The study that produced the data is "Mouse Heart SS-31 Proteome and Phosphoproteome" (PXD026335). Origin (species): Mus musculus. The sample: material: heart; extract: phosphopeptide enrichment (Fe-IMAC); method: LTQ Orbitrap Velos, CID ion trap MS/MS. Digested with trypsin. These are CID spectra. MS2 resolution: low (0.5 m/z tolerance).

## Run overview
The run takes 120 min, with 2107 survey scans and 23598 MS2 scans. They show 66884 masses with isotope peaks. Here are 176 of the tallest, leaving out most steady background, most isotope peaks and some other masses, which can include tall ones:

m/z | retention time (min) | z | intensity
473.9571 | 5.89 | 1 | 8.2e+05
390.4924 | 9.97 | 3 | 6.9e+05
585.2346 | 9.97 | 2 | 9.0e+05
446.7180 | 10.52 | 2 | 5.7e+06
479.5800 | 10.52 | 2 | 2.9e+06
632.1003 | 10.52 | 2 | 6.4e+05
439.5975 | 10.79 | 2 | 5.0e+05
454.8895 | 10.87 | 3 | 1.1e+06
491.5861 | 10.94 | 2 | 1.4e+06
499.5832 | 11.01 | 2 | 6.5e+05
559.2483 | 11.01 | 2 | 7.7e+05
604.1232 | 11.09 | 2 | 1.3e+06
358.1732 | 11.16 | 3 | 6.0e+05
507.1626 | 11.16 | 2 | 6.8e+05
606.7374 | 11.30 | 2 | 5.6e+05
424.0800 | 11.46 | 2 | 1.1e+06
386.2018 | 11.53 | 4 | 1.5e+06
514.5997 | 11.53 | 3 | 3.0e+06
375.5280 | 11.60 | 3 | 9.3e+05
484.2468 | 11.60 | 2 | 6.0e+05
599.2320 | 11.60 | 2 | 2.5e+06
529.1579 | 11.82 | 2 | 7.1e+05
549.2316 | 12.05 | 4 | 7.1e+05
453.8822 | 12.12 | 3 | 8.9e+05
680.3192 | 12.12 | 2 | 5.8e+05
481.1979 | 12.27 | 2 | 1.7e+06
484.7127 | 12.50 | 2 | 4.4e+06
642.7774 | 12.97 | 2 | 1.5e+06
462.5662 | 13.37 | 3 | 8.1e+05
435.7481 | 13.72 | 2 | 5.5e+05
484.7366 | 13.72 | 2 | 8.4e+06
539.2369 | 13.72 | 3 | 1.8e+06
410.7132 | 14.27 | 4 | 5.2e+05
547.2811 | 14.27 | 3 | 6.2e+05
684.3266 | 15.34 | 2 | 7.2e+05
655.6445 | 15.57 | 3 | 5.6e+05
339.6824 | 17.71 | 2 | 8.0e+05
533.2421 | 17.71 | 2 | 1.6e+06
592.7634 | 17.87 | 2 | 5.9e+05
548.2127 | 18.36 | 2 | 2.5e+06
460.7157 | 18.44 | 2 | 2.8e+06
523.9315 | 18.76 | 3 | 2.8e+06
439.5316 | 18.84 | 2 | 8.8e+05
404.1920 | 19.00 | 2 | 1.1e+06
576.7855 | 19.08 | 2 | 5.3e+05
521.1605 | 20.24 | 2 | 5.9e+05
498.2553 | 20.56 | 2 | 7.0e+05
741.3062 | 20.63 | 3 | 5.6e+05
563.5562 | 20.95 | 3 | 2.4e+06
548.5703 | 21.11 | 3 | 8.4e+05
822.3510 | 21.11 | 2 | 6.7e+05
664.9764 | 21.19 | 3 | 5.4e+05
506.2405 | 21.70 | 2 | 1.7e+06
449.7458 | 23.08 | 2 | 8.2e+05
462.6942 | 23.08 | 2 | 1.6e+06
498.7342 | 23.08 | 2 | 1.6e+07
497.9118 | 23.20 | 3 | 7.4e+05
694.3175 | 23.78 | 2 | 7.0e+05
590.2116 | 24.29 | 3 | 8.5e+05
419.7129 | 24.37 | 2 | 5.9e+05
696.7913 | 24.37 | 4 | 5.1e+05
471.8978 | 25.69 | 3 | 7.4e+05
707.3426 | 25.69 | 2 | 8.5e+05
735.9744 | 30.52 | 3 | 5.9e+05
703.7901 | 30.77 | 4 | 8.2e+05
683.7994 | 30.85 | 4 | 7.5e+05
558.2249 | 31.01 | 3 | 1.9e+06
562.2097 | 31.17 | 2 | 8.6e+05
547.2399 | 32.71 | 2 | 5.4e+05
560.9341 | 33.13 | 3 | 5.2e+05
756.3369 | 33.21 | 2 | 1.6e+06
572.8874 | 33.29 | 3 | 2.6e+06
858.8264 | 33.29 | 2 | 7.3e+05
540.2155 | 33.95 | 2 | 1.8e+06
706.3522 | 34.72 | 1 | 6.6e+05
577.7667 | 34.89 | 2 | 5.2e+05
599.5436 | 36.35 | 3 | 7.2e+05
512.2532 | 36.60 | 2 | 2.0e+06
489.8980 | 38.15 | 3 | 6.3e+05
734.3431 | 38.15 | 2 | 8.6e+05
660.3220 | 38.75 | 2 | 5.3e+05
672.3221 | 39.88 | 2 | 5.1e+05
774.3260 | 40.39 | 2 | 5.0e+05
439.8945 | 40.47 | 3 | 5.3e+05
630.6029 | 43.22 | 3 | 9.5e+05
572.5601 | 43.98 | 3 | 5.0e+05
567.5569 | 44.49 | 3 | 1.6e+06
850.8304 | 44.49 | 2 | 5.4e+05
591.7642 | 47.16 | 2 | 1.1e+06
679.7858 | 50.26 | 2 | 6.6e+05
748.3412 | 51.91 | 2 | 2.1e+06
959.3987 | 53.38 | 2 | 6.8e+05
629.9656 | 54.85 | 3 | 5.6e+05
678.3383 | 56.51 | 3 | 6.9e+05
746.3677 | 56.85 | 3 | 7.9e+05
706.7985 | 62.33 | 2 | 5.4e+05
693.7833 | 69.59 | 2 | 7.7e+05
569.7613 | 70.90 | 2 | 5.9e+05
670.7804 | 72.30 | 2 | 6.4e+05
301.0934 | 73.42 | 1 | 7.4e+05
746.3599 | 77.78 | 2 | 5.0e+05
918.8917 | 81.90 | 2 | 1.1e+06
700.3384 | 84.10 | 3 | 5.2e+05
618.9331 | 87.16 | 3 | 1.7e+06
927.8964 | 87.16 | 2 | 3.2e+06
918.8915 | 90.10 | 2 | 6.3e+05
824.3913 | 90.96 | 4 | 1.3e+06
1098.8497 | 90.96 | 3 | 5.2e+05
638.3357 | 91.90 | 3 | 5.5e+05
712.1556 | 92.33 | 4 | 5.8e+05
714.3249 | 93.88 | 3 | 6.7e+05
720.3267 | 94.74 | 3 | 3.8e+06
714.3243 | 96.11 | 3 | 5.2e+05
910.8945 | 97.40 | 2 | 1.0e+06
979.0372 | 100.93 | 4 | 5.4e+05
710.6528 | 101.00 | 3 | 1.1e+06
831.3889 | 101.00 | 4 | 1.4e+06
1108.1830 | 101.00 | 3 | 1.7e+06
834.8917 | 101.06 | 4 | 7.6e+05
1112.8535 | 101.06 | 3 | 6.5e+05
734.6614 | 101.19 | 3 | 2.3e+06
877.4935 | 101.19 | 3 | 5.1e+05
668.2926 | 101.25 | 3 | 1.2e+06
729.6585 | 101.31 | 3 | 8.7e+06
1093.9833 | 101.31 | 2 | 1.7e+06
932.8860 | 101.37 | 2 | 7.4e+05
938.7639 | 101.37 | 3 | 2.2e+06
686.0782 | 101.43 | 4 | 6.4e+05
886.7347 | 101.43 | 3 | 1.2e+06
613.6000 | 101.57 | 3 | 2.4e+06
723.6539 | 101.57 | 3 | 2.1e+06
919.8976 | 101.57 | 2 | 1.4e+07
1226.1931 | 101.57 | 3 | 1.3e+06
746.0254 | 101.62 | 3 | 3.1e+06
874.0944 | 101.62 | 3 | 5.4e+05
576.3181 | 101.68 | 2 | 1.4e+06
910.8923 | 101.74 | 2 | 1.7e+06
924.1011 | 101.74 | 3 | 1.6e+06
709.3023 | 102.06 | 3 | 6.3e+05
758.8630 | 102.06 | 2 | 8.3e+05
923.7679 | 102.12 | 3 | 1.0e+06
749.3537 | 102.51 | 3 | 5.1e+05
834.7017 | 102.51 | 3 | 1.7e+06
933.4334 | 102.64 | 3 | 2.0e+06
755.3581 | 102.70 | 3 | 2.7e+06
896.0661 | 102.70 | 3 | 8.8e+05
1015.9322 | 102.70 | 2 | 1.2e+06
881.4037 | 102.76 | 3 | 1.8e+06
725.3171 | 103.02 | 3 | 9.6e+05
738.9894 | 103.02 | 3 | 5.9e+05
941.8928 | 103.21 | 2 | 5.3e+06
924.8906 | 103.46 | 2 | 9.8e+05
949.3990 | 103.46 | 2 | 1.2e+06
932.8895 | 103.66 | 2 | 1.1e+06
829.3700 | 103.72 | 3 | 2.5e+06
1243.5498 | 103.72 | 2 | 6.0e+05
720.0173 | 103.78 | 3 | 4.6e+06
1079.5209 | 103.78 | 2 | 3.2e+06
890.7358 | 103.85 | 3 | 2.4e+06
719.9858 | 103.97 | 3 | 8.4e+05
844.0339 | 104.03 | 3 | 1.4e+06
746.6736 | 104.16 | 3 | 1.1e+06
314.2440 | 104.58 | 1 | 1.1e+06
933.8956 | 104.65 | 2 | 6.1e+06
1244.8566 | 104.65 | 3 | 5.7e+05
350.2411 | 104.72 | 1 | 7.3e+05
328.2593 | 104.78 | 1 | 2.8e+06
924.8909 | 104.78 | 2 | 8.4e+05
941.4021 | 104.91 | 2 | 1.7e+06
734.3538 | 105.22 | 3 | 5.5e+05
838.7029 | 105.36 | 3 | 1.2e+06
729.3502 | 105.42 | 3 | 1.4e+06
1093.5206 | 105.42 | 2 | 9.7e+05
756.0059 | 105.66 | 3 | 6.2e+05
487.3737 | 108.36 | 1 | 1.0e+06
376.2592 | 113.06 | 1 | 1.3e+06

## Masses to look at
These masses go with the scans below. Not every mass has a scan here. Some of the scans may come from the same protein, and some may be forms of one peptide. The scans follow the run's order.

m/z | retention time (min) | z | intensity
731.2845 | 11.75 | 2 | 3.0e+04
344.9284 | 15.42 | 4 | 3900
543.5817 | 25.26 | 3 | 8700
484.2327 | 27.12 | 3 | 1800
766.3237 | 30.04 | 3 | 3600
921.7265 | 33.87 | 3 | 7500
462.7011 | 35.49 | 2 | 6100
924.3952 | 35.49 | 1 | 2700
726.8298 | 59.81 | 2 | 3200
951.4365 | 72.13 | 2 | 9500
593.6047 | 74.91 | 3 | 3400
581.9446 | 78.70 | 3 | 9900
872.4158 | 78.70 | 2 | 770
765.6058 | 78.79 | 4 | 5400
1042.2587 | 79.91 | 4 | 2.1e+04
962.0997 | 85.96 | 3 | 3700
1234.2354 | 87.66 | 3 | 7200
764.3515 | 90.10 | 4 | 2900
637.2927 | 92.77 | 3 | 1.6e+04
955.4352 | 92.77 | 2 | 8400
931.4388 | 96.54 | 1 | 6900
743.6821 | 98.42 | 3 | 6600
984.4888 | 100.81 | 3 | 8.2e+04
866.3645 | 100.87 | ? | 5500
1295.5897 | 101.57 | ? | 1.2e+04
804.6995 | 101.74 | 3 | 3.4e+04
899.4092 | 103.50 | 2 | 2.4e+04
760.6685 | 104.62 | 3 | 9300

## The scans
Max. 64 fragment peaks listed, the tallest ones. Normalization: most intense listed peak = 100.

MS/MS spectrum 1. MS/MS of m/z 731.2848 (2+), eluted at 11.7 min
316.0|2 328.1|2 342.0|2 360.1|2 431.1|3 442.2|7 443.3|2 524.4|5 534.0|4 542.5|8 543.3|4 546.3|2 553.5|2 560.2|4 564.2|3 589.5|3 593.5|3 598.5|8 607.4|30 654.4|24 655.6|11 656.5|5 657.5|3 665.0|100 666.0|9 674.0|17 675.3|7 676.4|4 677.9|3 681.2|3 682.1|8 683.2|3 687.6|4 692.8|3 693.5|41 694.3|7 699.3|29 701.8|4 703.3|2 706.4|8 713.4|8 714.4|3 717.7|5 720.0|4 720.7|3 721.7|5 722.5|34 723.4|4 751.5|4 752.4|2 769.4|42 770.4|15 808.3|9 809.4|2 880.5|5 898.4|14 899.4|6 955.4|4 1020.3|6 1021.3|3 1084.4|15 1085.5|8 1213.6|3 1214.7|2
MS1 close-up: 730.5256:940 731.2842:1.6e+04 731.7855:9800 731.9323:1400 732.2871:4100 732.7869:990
Peak labels: y5 at 564.2, y6 at 693.5, y7 at 808.3, y9 at 1020.3, b3 at 442.2, b5 at 654.4, b6 at 769.4, b7 at 898.4, b8 at 955.4, b9 at 1084.4, b10 at 1213.6, b10(2+) at 607.4, b11(2+) at 665.0, y3-H2O at 360.1, y5-H2O at 546.3, y6-H2O at 675.3, b6-H2O at 751.5, b7-H2O at 880.5, precursor-H2O(2+) at 722.5, b3+i at 443.3, b5+i at 655.6, b6+i at 770.4, y7+i at 809.4, b7+i at 899.4, y9+i at 1021.3, b9+i at 1085.5, b10+i at 1214.7
Peptide matches: {"[+27.9949]-KREPDDEGEEDD": "probable"}
Source protein: Acidic leucine-rich nuclear phosphoprotein 32 family member A (Anp32a, O35381)

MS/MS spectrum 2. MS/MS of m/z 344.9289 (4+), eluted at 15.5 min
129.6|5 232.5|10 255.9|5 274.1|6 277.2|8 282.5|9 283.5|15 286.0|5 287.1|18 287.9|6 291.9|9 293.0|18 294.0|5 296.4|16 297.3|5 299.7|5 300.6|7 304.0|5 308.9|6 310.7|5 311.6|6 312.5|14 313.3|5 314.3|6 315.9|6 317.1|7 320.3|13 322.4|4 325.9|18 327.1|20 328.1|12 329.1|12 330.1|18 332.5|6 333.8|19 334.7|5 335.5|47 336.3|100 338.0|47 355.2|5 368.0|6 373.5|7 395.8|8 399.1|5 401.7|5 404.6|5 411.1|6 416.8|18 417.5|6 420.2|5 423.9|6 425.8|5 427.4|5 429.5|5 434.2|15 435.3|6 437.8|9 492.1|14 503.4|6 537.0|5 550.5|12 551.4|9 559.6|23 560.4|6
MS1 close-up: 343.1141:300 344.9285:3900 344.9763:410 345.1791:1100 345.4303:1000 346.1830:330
Peak labels: y4 at 503.4, y7(2+) at 434.2, b7(2+) at 437.8, b8(3+) at 335.5, b9(2+) at 559.6, b4-H2O or y8(2+) at 492.1
Peptide matches: {"[+27.9949]-HKTDLNHENLK": "probable"}
Source protein: Creatine kinase M-type (Ckm, P07310)

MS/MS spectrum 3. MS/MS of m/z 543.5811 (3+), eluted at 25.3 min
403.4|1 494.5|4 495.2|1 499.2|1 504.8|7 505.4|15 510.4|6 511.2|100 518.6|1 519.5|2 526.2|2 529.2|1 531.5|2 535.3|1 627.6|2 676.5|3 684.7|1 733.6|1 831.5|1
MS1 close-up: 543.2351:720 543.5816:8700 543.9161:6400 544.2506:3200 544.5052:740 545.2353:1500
Peak labels: y11(2+) at 676.5, y11-H3PO4(2+) at 627.6, precursor-H3PO4(3+) at 511.2
Peptide matches: {"YNSHSLENES[+79.9663]IKK": "favoured", "YNS[+79.9663]HSLENESIKK": "outside chance", "YNSHS[+79.9663]LENESIKK": "outside chance"}
Source protein: Myotubularin (Mtm1, Q9Z2C5)

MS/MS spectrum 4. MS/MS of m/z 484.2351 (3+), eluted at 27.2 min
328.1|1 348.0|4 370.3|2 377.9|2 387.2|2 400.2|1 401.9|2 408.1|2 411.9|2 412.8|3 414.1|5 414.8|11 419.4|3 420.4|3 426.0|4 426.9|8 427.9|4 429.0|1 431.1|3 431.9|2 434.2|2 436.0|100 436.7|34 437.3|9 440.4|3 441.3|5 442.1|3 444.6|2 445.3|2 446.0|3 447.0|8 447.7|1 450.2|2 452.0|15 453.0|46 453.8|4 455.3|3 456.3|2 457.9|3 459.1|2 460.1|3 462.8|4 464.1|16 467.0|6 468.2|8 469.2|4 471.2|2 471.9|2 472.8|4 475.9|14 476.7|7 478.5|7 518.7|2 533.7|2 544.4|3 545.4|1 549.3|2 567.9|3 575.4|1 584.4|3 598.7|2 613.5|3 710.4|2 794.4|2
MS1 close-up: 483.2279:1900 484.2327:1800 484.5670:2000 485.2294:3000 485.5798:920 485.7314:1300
Peak labels: -
Peptide matches: none found

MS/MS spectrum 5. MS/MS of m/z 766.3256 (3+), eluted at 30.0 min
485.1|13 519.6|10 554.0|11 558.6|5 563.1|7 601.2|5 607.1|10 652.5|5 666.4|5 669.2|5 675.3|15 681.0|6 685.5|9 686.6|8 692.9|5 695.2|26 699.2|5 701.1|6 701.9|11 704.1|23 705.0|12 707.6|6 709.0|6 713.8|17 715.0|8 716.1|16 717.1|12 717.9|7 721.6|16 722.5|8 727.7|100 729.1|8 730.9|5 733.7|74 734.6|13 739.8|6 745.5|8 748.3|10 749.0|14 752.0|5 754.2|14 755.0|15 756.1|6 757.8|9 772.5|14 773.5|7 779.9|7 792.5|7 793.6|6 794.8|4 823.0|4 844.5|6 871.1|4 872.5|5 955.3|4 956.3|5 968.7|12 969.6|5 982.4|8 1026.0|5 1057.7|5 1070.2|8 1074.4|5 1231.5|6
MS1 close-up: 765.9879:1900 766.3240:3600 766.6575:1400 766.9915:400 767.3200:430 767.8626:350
Peak labels: y6 at 685.5, y7 at 772.5, y9 at 968.7, y9(2+) at 485.1, y13(2+) at 704.1, y15(2+) at 823.0, b6 at 652.5, b10 at 1074.4, y10-H3PO4(2+) at 519.6, y11-H3PO4(2+) at 563.1, y14-H3PO4(2+) at 745.5, b8-H3PO4 at 792.5, b8-H2O at 872.5, b15-H3PO4(2+) at 757.8, precursor-H3PO4(3+) at 733.7, y7+i at 773.5
Peptide matches: {"ASSSYRGT[+79.9663]PSSS[+79.9663]PVSPQESPK at M+1": "uncertain", "ASSSYRGT[+79.9663]PSS[+79.9663]SPVSPQESPK at M+1": "outside chance", "ASSSYRGTPS[+79.9663]SS[+79.9663]PVSPQESPK at M+1": "outside chance"}
Source protein: Sorbin and SH3 domain containing 1 (Sorbs1, A0A5F8MPJ2), if the peptide is right

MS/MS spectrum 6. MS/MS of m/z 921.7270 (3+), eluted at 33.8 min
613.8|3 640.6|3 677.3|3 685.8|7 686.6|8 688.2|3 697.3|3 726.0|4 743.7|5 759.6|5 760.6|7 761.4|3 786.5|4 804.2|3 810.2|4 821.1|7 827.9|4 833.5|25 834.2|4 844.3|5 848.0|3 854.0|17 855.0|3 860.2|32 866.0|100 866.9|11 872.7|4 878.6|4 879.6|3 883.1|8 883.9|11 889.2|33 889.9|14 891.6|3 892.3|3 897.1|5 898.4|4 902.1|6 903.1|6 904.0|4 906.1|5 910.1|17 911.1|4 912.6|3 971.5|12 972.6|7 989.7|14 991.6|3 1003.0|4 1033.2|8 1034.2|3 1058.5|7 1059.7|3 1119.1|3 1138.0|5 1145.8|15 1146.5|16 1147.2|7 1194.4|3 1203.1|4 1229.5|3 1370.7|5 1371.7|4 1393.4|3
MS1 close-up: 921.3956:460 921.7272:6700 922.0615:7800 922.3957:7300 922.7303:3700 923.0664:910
Peak labels: y9 at 971.5, y10 at 1058.5, y11 at 1145.8, y13 at 1370.7, y13(2+) at 685.8, y19(2+) at 989.7, y24(3+) at 866.0, b8 at 883.1, b19(2+) at 1003.0, b23(2+) at 1203.1, b17-H3PO4(2+) at 848.0, b11-H2O or y22(2+) at 1146.5, precursor-H3PO4(3+) at 889.2, y9+i at 972.6, y10+i at 1059.7, y13+i at 1371.7
Peptide matches: {"APHS[+79.9663]PESPGHSDNPQSSPDSLEASPR": "favoured", "APHSPES[+79.9663]PGHSDNPQSSPDSLEASPR": "outside chance"}
Source protein: PGC-1 and ERR-induced regulator in muscle protein 1 (Perm1, Q149B8)

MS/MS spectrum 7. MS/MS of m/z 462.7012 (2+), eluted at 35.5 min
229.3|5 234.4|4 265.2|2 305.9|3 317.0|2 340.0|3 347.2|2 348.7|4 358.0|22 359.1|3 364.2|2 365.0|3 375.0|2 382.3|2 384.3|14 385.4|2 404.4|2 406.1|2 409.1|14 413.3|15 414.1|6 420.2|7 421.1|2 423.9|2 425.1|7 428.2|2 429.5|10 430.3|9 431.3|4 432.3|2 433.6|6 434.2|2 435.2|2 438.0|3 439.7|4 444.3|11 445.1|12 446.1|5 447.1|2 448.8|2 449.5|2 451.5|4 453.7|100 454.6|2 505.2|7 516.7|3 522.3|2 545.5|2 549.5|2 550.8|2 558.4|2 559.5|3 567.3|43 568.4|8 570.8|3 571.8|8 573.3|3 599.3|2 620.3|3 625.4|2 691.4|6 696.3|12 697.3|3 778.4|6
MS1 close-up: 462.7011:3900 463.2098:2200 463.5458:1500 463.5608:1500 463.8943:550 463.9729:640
Peak labels: y2 at 234.4, y4 at 420.2, y5 at 567.3, y6 at 696.3, y7(2+) at 384.3, b3 at 358.0, b4 at 505.2, b5 at 620.3, b6 at 691.4, b7 at 778.4, precursor-H2O(2+) at 453.7, b3+i at 359.1, y4+i at 421.1, y5+i at 568.4, y6+i at 697.3
Peptide matches: {"[+27.9949]-EAEFDASK": "probable"}
Source protein: Myosin light chain 3 (Myl3, P09542)

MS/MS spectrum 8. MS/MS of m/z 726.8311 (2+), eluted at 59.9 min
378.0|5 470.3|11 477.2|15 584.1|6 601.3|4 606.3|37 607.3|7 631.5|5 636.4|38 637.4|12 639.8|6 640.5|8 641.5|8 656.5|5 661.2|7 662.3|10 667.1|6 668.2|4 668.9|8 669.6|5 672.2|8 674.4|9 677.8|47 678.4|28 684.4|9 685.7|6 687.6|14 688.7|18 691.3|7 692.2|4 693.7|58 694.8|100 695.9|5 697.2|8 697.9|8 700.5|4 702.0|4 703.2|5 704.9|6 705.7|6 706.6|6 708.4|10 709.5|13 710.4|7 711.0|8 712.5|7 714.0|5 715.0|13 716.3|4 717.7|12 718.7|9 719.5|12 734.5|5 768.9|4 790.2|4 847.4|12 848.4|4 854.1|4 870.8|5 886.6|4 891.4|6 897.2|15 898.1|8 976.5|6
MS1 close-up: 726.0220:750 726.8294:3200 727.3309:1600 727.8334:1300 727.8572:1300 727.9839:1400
Peak labels: y4 at 470.3, y6 at 734.5, y7 at 847.4, y8 at 976.5, b4 at 477.2, b5 at 606.3, b6 at 719.5, y6-H3PO4 at 636.4, precursor-H3PO4(2+) at 677.8, b5+i at 607.3, y7+i at 848.4
Peptide matches: {"[-17.0265]-QHEVEIPS[+79.9663]PTPR": "probable", "[-17.0265]-QHEVEIPSPT[+79.9663]PR": "outside chance"}
Source protein: 3',5'-cyclic-AMP phosphodiesterase 4A (Pde4a, O89084)

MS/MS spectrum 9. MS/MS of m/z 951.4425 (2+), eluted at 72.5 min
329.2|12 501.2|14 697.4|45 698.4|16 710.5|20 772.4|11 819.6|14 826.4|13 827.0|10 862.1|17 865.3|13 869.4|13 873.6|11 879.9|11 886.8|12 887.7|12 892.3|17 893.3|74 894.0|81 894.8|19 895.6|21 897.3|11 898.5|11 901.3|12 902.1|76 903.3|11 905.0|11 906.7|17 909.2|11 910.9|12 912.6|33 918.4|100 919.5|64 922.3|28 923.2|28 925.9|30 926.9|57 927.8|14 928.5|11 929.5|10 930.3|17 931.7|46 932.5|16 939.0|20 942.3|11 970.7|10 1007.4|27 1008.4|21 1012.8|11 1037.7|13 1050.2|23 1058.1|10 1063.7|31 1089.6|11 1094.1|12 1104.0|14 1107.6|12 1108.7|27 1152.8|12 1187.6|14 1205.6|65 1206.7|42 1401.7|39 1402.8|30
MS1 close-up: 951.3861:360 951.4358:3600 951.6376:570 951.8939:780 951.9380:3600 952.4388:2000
Peak labels: y3 at 329.2, y6 at 710.5, y9 at 1007.4, y10 at 1108.7, y11 at 1205.6, y13 at 1401.7, b5 at 501.2, b7 at 697.4, b9 at 895.6, b11 at 1063.7, y11-H3PO4 at 1107.6, y11-H2O at 1187.6, precursor-H3PO4(2+) at 902.1, precursor-H2O(2+) at 942.3, b7+i at 698.4, y9+i at 1008.4, y13+i at 1402.8
Peptide matches: {"AGEQDPVPTPAELTS[+79.9663]PGR": "favoured", "AGEQDPVPTPAELT[+79.9663]SPGR": "outside chance"}
Source protein: Sorbin and SH3 domain containing 1 (Sorbs1, A0A5F8MPJ2)

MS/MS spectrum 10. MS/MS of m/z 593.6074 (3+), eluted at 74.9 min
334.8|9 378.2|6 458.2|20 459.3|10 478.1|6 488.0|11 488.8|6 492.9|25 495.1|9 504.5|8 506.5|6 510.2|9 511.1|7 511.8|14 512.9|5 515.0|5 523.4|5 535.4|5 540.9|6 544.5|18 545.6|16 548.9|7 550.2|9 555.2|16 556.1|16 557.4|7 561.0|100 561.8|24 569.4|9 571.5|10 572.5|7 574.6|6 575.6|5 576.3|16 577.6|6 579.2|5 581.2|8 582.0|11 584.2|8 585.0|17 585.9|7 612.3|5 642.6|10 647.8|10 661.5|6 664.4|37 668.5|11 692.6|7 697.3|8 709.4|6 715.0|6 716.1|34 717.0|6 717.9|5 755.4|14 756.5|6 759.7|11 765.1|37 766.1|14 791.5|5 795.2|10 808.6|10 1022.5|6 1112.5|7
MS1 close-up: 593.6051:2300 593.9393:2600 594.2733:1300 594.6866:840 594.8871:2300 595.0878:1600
Peak labels: y4 at 458.2, y5 at 571.5, y6 at 668.5, y6(2+) at 334.8, y7 at 755.4, y7(2+) at 378.2, y9(2+) at 492.9, y10(2+) at 550.2, y13(2+) at 765.1, y14(2+) at 808.6, b6 at 795.2, b11(2+) at 661.5, y12-H3PO4(2+) at 642.6, y13-H3PO4(2+) at 716.1, b6-H3PO4 at 697.3, b11-H3PO4(2+) at 612.3, b10-H3PO4(2+) or b9(2+) at 556.1, precursor-H3PO4(3+) at 561.0, y7+i at 756.5
Peptide matches: {"YSFS[+79.9663]DDTKSPLSVPR": "probable"}
Source protein: Sorbin and SH3 domain containing 1 (Sorbs1, A0A5F8MPJ2)

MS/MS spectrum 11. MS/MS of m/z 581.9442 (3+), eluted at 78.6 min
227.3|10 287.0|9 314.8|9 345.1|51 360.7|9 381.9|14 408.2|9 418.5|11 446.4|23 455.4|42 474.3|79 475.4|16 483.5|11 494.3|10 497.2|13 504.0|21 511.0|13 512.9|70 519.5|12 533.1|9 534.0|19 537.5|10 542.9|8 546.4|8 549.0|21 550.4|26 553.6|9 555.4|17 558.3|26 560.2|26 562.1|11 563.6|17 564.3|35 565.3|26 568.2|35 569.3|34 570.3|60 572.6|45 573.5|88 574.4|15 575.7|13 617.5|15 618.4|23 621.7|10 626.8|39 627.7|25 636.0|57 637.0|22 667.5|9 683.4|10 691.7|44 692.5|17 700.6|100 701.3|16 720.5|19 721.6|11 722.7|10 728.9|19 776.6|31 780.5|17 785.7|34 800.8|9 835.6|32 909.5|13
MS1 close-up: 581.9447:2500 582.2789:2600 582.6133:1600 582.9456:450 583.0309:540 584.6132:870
Peak labels: y3 at 345.1, y4 at 474.3, y5 at 573.5, y6 at 720.5, y7 at 835.6, y7(2+) at 418.5, y9(2+) at 564.3, b6 at 617.5, b7 at 780.5, b8 at 909.5, b8(2+) at 455.4, b9(2+) at 512.9, b11(2+) at 636.0, b12(2+) at 700.6, b13(2+) at 728.9, b14(2+) at 785.7, b14-H2O(2+) at 776.6, y5-H2O or y9-H2O(2+) at 555.4, y4+i at 475.4, y5+i at 574.4, y6+i at 721.6
Peptide matches: {"NKDTGTYEDFVEGLR": "secure"}
Source protein: Myosin light chain 3 (Myl3, P09542)

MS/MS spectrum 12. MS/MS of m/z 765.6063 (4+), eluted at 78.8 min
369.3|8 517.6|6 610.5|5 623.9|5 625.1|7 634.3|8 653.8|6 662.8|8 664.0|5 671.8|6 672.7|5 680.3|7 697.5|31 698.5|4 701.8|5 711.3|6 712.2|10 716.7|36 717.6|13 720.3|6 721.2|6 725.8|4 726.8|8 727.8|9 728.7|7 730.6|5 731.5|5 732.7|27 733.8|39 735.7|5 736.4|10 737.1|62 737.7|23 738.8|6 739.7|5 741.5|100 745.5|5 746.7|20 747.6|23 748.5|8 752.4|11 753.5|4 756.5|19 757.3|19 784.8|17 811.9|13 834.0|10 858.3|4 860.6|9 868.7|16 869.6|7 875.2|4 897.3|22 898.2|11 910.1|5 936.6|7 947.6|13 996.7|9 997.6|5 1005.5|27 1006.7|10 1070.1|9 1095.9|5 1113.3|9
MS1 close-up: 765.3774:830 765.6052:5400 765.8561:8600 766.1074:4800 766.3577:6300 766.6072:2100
Peak labels: y5 at 610.5, y8 at 1005.5, y12(2+) at 697.5, y13(2+) at 746.7, y16(2+) at 897.3, y17(2+) at 947.6, y20(2+) at 1113.3, b10(2+) at 634.3, b11(2+) at 662.8, b14(2+) at 834.0, b6-H3PO4(2+) at 369.3, b13-H3PO4(2+) at 735.7, b15-H3PO4(2+) at 858.3, y15(2+) or y7 at 868.7, precursor-H3PO4(4+) at 741.5
Peptide matches: {"VRHFS[+79.9663]QSEDTGNEVFGALHEEQPLPR": "uncertain", "VRHFSQS[+79.9663]EDTGNEVFGALHEEQPLPR": "outside chance"}
Source protein: Ral GTPase-activating protein subunit alpha-1 (Ralgapa1, Q6GYP7)

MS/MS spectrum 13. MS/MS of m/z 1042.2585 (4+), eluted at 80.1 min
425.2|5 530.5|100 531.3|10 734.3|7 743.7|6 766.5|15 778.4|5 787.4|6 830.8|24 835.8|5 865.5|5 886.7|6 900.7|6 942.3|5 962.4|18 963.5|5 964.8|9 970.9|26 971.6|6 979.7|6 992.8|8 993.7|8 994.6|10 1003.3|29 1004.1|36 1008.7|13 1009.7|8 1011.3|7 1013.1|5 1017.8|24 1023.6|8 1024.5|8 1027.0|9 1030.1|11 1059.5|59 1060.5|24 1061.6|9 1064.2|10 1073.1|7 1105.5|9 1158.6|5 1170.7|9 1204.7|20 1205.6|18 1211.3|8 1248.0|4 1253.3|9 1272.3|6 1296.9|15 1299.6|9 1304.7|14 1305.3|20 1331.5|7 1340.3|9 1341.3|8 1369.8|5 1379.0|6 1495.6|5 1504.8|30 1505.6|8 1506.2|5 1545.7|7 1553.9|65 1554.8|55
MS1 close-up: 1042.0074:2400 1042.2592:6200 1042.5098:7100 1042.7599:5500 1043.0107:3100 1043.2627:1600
Peak labels: y3 at 425.2, y6 at 766.5, y7 at 865.5, y8 at 962.4, y9 at 1059.5, y9(2+) at 530.5, y10 at 1158.6, y20(2+) at 1105.5, y24(2+) at 1296.9, y25(2+) at 1340.3, b14(2+) at 743.7, b15(2+) at 787.4, b29(3+) at 1003.3, b30(2+) at 1553.9, b21-H3PO4(2+) at 1064.2, b24-H3PO4(2+) at 1204.7, y37(3+) or y38-H3PO4(3+) at 1304.7, precursor-H3PO4(4+) at 1017.8, y8+i at 963.5, y9+i at 1060.5
Peptide matches: {"RPHHSQPASAC[+57.0215]GSLSPASQTS[+79.9663]PPSPPPPLVPPVPEDLHR at M+1": "uncertain", "RPHHSQPASAC[+57.0215]GSLSPASQTSPPS[+79.9663]PPPPLVPPVPEDLHR at M+1": "outside chance", "RPHHSQPASAC[+57.0215]GSLSPAS[+79.9663]QTSPPSPPPPLVPPVPEDLHR at M+1": "outside chance", "RPHHSQPASAC[+57.0215]GSLSPASQT[+79.9663]SPPSPPPPLVPPVPEDLHR at M+1": "outside chance"}
Source protein: Sorbin and SH3 domain containing 1 (Sorbs1, A0A5F8MPJ2)

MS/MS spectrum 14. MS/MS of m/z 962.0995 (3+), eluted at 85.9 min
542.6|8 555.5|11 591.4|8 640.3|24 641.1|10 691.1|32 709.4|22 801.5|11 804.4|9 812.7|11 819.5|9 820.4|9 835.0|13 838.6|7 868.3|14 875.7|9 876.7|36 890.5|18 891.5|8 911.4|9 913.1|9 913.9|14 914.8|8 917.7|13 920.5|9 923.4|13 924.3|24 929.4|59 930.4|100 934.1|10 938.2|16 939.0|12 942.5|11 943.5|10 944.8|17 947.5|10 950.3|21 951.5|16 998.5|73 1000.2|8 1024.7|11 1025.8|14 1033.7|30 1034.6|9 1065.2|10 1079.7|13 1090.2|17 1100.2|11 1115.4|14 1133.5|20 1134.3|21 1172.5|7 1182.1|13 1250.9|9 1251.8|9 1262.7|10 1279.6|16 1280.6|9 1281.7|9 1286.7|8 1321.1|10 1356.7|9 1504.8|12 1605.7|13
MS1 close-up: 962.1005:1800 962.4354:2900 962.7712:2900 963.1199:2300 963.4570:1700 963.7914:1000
Peak labels: y6 at 709.4, y7 at 838.6, y12 at 1279.6, y12(2+) at 640.3, y13(2+) at 691.1, y15(2+) at 812.7, y16(2+) at 876.7, y19(2+) at 1033.7, y20(2+) at 1090.2, y23(2+) at 1250.9, b8 at 819.5, b9 at 890.5, b10 at 947.5, b14 at 1504.8, b15 at 1605.7, b18(2+) at 924.3, y12-NH3 at 1262.7, y17-H3PO4(2+) at 920.5, b8-H2O at 801.5, b21-H2O(2+) at 1079.7, b11 or y21(2+) at 1133.5, precursor-H3PO4(3+) at 929.4, b9+i at 891.5, y12+i at 1280.6
Peptide matches: {"AELAM[+15.9949]SSLAGWQNETPSGSLES[+79.9663]PAQAR": "secure"}
Source protein: Ankyrin 3, epithelial (Ank3, S4R2S8)

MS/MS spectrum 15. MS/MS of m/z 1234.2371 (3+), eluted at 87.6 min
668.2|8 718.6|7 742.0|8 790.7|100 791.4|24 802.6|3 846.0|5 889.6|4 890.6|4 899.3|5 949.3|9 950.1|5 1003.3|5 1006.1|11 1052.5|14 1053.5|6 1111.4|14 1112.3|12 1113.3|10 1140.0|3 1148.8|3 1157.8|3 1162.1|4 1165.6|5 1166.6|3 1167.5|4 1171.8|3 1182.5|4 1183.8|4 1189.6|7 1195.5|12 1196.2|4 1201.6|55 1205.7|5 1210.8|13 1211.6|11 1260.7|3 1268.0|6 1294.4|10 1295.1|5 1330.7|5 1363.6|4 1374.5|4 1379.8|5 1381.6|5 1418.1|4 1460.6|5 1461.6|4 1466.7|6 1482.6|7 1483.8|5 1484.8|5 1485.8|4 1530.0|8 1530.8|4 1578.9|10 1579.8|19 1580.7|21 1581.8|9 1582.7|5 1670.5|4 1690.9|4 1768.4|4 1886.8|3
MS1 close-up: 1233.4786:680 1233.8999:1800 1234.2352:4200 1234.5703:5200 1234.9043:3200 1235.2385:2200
Peak labels: y14 at 1580.7, y14(2+) at 790.7, y18(2+) at 1006.1, y20(3+) at 742.0, y23(2+) at 1294.4, y25(2+) at 1379.8, b17 at 1690.9, b17(2+) at 846.0, y25-H3PO4(2+) at 1330.7, b13-H3PO4 at 1182.5, b15-H2O at 1460.6, b19-H2O at 1886.8, y17(2+) or y26(3+) at 949.3, precursor-H3PO4(3+) at 1201.6, y14+i at 1581.8
Peptide matches: {"SPSANSPQSSAVS[+79.9663]PTPDITSEPPGYIYSSN[+0.9840]FHAVK": "uncertain", "SPSANSPQSSAVS[+79.9663]PTPDITSEPPGYIYSSNFHAVK at M+1": "outside chance"}
Source protein: Sorbin and SH3 domain containing 1 (Sorbs1, A0A5F8MPJ2)

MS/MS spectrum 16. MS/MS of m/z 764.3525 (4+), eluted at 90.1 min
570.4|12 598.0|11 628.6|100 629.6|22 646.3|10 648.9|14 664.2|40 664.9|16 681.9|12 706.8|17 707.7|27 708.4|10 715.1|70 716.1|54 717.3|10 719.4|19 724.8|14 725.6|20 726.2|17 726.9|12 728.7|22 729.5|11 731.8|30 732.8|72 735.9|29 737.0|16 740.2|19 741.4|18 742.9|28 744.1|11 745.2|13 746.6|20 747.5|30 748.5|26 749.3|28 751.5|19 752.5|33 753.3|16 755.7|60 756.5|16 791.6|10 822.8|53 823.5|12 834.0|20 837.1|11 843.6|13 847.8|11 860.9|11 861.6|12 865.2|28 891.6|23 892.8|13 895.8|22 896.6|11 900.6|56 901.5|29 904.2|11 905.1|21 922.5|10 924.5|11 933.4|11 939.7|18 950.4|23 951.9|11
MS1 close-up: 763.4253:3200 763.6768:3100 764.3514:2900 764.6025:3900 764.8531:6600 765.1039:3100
Peak labels: -
Peptide matches: unknown

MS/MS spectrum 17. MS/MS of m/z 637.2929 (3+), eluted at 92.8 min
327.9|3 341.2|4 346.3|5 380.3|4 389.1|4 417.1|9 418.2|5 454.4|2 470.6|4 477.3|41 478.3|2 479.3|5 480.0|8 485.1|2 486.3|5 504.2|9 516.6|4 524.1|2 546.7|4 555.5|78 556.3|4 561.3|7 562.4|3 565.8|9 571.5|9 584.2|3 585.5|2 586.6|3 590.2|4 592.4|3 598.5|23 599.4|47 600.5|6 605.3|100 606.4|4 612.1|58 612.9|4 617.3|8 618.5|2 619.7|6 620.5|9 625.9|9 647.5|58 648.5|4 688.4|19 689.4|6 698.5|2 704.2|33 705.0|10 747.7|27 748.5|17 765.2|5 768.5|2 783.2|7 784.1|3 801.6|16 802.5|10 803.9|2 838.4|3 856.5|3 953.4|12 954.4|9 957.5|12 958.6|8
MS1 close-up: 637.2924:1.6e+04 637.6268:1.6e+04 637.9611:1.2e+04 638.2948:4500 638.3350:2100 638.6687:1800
Peak labels: y4 at 561.3, y7 at 953.4, y7(2+) at 477.3, y8(2+) at 555.5, y9(2+) at 612.1, y10(2+) at 647.5, y11(2+) at 704.2, y12(2+) at 747.7, y14(3+) at 571.5, b3 at 346.3, b4 at 417.1, b5 at 504.2, b6 at 617.3, b7 at 688.4, b8 at 801.6, b9 at 957.5, b9(2+) at 479.3, b14(2+) at 803.9, y10-H3PO4(2+) at 598.5, y12-H3PO4(2+) at 698.5, b5-H2O at 486.3, b6-H2O at 599.4, y4+i at 562.4, b6-H2O+i at 600.5, b6+i at 618.5, b7+i at 689.4, b8+i at 802.5, b9+i at 958.6
Peptide matches: {"[-17.0265]-QSFASLALRPQS[+79.9663]PC[+57.0215]ER": "secure"}
Source protein: Ankyrin 3, epithelial (Ank3, S4R2S8)

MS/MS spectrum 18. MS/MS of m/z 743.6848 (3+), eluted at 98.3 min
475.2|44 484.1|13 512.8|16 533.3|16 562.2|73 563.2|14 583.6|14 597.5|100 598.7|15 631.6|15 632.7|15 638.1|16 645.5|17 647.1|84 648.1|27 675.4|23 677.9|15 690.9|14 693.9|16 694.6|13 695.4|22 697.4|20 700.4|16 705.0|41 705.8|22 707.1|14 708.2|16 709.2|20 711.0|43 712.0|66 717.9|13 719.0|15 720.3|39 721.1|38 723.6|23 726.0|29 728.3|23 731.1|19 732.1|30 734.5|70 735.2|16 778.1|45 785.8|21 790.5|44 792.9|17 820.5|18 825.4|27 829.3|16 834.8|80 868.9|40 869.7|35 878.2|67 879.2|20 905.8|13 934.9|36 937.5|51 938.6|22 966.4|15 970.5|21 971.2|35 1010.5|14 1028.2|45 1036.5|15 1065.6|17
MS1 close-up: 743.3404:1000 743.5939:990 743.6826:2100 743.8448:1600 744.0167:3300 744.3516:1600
Peak labels: y4 at 475.2, y5 at 562.2, y6 at 675.4, y7 at 790.5, y8 at 937.5, y9 at 1036.5, b10 at 966.4, b11 at 1065.6, b11(2+) at 533.3, b13(2+) at 597.5, b14(2+) at 647.1, b15(2+) at 720.3, b16(2+) at 778.1, b17(2+) at 834.8, b18(2+) at 878.2, b19(2+) at 934.9, b20(2+) at 970.5, b21(2+) at 1028.2, b12-H3PO4(2+) at 512.8, precursor-H3PO4(3+) at 711.0, y5+i at 563.2, y8+i at 938.6
Peptide matches: {"RGT[+79.9663]GGVDTAAVGAVFDISNADR": "uncertain", "RGTGGVDT[+79.9663]AAVGAVFDISNADR": "uncertain"}
Source protein: Creatine kinase M-type (Ckm, P07310)

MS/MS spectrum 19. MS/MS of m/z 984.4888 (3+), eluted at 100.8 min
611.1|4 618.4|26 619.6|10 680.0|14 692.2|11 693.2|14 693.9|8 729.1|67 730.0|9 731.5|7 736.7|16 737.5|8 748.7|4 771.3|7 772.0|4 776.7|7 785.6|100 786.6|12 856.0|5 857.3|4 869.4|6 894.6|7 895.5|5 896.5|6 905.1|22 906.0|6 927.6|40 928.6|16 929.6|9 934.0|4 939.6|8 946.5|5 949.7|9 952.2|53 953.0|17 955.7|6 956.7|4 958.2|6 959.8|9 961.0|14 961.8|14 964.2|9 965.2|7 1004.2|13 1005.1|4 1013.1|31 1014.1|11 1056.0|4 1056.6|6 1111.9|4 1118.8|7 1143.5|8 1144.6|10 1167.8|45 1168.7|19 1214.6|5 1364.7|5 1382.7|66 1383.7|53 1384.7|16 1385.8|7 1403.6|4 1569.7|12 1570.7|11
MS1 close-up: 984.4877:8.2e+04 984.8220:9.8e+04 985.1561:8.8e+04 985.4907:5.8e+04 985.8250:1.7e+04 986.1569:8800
Peak labels: y6 at 618.4, y7 at 731.5, y9 at 927.6, y10 at 1056.6, y11 at 1143.5, y12 at 1214.6, y14 at 1382.7, y14(2+) at 692.2, y15(2+) at 748.7, b12(2+) at 693.2, b13(2+) at 729.1, b14 at 1569.7, b14(2+) at 785.6, b19(2+) at 1013.1, b22(2+) at 1167.8, y19-H3PO4(2+) at 955.7, b13-H3PO4(2+) at 680.0, b14-H3PO4(2+) at 736.7, b17-H3PO4(2+) at 856.0, b18-H2O(2+) at 939.6, b19-H3PO4(2+) at 964.2, b22-H3PO4(2+) at 1118.8, b17(2+) or y18-H2O(2+) at 905.1, b19-H2O(2+) or y19(2+) at 1004.2, precursor-H3PO4(3+) at 952.2, y6+i at 619.6, y9+i at 928.6, y14+i at 1383.7, b14+i at 1570.7
Peptide matches: {"RRGSGSVDET[+79.9663]LFALPAASEPVIPSSAEK": "uncertain", "RRGSGS[+79.9663]VDETLFALPAASEPVIPSSAEK": "outside chance", "RRGS[+79.9663]GSVDETLFALPAASEPVIPSSAEK": "outside chance"}
Source protein: Reticulon-4 (Rtn4, Q99P72)

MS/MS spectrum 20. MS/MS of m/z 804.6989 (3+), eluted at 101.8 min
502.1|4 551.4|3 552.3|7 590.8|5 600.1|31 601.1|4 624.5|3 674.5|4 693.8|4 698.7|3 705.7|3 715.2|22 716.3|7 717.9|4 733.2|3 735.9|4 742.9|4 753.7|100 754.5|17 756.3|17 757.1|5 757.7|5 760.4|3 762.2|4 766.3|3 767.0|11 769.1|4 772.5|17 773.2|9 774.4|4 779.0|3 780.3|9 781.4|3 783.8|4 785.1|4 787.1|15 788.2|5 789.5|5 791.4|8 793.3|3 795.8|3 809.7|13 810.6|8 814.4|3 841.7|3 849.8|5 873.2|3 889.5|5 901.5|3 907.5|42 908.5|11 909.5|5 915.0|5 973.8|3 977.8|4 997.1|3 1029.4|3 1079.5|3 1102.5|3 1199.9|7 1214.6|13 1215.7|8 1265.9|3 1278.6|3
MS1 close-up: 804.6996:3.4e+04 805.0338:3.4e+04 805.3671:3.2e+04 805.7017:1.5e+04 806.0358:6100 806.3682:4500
Peak labels: y4 at 552.3, y5 at 715.2, y6 at 814.4, y7 at 901.5, y13(2+) at 753.7, b8 at 907.5, b11 at 1214.6, b14(2+) at 756.3, b8-H2O at 889.5, y10(2+) or b5 at 600.1, y14(2+) or b8-H3PO4 at 809.7, precursor-H3PO4(3+) at 772.5, y5+i at 716.3, b8+i at 908.5, b11+i at 1215.7
Peptide matches: {"SLAM[+15.9949]T[+79.9663]PPLPPLPEASVYDM[+15.9949]DR": "favoured", "S[+79.9663]LAM[+15.9949]TPPLPPLPEASVYDM[+15.9949]DR": "outside chance"}
Source protein: Sorbin and SH3 domain containing 1 (Sorbs1, A0A5F8MPJ2)

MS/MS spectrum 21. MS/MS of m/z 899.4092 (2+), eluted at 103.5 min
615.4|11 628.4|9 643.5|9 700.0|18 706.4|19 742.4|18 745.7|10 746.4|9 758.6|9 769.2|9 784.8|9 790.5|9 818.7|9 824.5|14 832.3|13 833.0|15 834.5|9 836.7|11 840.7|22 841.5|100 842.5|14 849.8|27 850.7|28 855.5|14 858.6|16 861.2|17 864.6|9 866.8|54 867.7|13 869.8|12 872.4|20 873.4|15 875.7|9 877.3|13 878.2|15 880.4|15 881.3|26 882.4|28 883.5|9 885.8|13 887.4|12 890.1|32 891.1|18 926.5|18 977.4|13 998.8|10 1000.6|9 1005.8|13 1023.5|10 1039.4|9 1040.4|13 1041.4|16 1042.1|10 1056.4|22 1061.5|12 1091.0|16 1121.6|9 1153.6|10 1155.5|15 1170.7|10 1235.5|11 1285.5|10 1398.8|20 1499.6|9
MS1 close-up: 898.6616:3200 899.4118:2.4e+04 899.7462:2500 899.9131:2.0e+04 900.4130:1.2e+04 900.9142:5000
Peak labels: y5 at 628.4, y6 at 742.4, y7 at 855.5, y8 at 926.5, y9 at 1040.4, y10 at 1155.5, b6 at 643.5, b8 at 872.4, b10 at 1056.4, b12 at 1285.5, b13 at 1398.8, b14 at 1499.6, y9-NH3 at 1023.5, b11-NH3 at 1153.6, a6 at 615.4, y11-H3PO4 or b11 at 1170.7, precursor-H3PO4(2+) at 850.7, precursor-H2O(2+) at 890.1, b8+i at 873.4
Peptide matches: {"AISEELDNALNDITS[+79.9663]L": "favoured", "AISEELDNALNDIT[+79.9663]SL": "outside chance"}
Source protein: Tropomyosin beta chain (Tpm2, P58774)

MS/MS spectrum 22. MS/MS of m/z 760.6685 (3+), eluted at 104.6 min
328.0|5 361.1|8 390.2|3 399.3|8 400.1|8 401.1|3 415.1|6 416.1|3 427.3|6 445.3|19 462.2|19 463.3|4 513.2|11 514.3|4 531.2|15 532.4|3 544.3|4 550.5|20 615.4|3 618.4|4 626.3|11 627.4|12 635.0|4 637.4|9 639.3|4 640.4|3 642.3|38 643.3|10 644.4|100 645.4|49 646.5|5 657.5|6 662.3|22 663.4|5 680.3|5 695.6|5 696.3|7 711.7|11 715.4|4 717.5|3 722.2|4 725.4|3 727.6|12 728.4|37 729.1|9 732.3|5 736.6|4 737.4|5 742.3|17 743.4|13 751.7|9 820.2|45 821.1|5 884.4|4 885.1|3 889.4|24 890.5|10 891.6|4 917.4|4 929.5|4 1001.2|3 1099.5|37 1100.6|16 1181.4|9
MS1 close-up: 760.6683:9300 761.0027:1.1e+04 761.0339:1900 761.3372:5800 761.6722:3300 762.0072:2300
Peak labels: y8 at 889.4, y8(2+) at 445.3, y10 at 1099.5, y10(2+) at 550.5, y15(2+) at 820.2, y16(2+) at 884.4, b4 at 513.2, b5 at 642.3, b10 at 1181.4, b4-H3PO4 at 415.1, b5-H3PO4 at 544.3, b17-H3PO4(2+) at 917.4, precursor-H3PO4(3+) at 728.4, b4+i at 514.3, b5+i at 643.3, y8+i at 890.5, y10+i at 1100.6
Peptide matches: {"[-17.0265]-QS[+79.9663]SFEIPDDVPLPAGWEMAK": "uncertain", "[-17.0265]-QSS[+79.9663]FEIPDDVPLPAGWEMAK": "outside chance"}
Source protein: Transcriptional coactivator YAP1 (Yap1, P46938)

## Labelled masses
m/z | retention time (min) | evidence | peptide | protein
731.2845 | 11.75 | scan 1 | [+27.9949]-KREPDDEGEEDD | Anp32a
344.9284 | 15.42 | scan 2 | [+27.9949]-HKTDLNHENLK | Ckm
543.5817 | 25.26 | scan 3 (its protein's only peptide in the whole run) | YNSHSLENES[+79.9663]IKK (site uncertain) | Mtm1 (rests on one peptide)
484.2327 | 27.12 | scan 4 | unassigned | -
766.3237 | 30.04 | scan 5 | ASSSYRGT[+79.9663]PSSS[+79.9663]PVSPQESPK at M+1 (uncertain) | Sorbs1, if the peptide is right
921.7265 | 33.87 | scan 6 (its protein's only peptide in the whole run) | APHS[+79.9663]PESPGHSDNPQSSPDSLEASPR (site uncertain) | Perm1 (rests on one peptide)
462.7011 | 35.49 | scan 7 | [+27.9949]-EAEFDASK | Myl3
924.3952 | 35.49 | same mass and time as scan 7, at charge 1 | [+27.9949]-EAEFDASK | Myl3
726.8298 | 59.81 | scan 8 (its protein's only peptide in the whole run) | [-17.0265]-QHEVEIPS[+79.9663]PTPR (site uncertain) | Pde4a (rests on one peptide)
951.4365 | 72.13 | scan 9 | AGEQDPVPTPAELTS[+79.9663]PGR (site uncertain) | Sorbs1
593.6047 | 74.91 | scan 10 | YSFS[+79.9663]DDTKSPLSVPR | Sorbs1
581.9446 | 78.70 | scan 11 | NKDTGTYEDFVEGLR | Myl3
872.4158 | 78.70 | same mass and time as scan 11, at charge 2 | NKDTGTYEDFVEGLR | Myl3
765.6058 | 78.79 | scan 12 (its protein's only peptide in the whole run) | VRHFS[+79.9663]QSEDTGNEVFGALHEEQPLPR (site uncertain) | Ralgapa1 (rests on one peptide)
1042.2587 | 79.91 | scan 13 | RPHHSQPASAC[+57.0215]GSLSPASQTS[+79.9663]PPSPPPPLVPPVPEDLHR at M+1 (site uncertain) | Sorbs1
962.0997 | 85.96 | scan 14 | AELAM[+15.9949]SSLAGWQNETPSGSLES[+79.9663]PAQAR | Ank3
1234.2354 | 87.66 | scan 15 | SPSANSPQSSAVS[+79.9663]PTPDITSEPPGYIYSSN[+0.9840]FHAVK (uncertain) | Sorbs1
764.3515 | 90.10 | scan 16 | unassigned | -
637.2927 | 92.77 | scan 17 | [-17.0265]-QSFASLALRPQS[+79.9663]PC[+57.0215]ER | Ank3
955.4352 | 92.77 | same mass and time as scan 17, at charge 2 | [-17.0265]-QSFASLALRPQS[+79.9663]PC[+57.0215]ER | Ank3
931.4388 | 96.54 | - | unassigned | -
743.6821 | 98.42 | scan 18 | RGT[+79.9663]GGVDTAAVGAVFDISNADR (site uncertain) | Ckm
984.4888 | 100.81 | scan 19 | RRGSGSVDET[+79.9663]LFALPAASEPVIPSSAEK (site uncertain) | Rtn4
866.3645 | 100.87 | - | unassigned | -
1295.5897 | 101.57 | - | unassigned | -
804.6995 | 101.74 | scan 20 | SLAM[+15.9949]T[+79.9663]PPLPPLPEASVYDM[+15.9949]DR (site uncertain) | Sorbs1
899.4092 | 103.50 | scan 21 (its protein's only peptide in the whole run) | AISEELDNALNDITS[+79.9663]L (site uncertain) | Tpm2 (rests on one peptide)
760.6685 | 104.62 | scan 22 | [-17.0265]-QS[+79.9663]SFEIPDDVPLPAGWEMAK (site uncertain) | Yap1

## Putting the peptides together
- Scans 2 and 18: 2 peptides of Creatine kinase M-type (Ckm, P07310). These scans cover residues 106-116 and 320-341 of its 381 residues.
- Scans 7 and 11: 2 peptides of Myosin light chain 3 (Myl3, P09542). These scans cover residues 43-50 and 133-147 of its 204 residues.
- Scans 9, 10, 13, 15 and 20: 5 peptides of Sorbin and SH3 domain containing 1 (Sorbs1, A0A5F8MPJ2). These scans cover residues 180-218, 296-313, 424-438, 588-622 and 904-924 of its 1189 residues. Scan 5 may belong here too.
- Scans 14 and 17: 2 peptides of Ankyrin 3, epithelial (Ank3, S4R2S8). These scans cover residues 1410-1425 and 1722-1748 of its 1985 residues.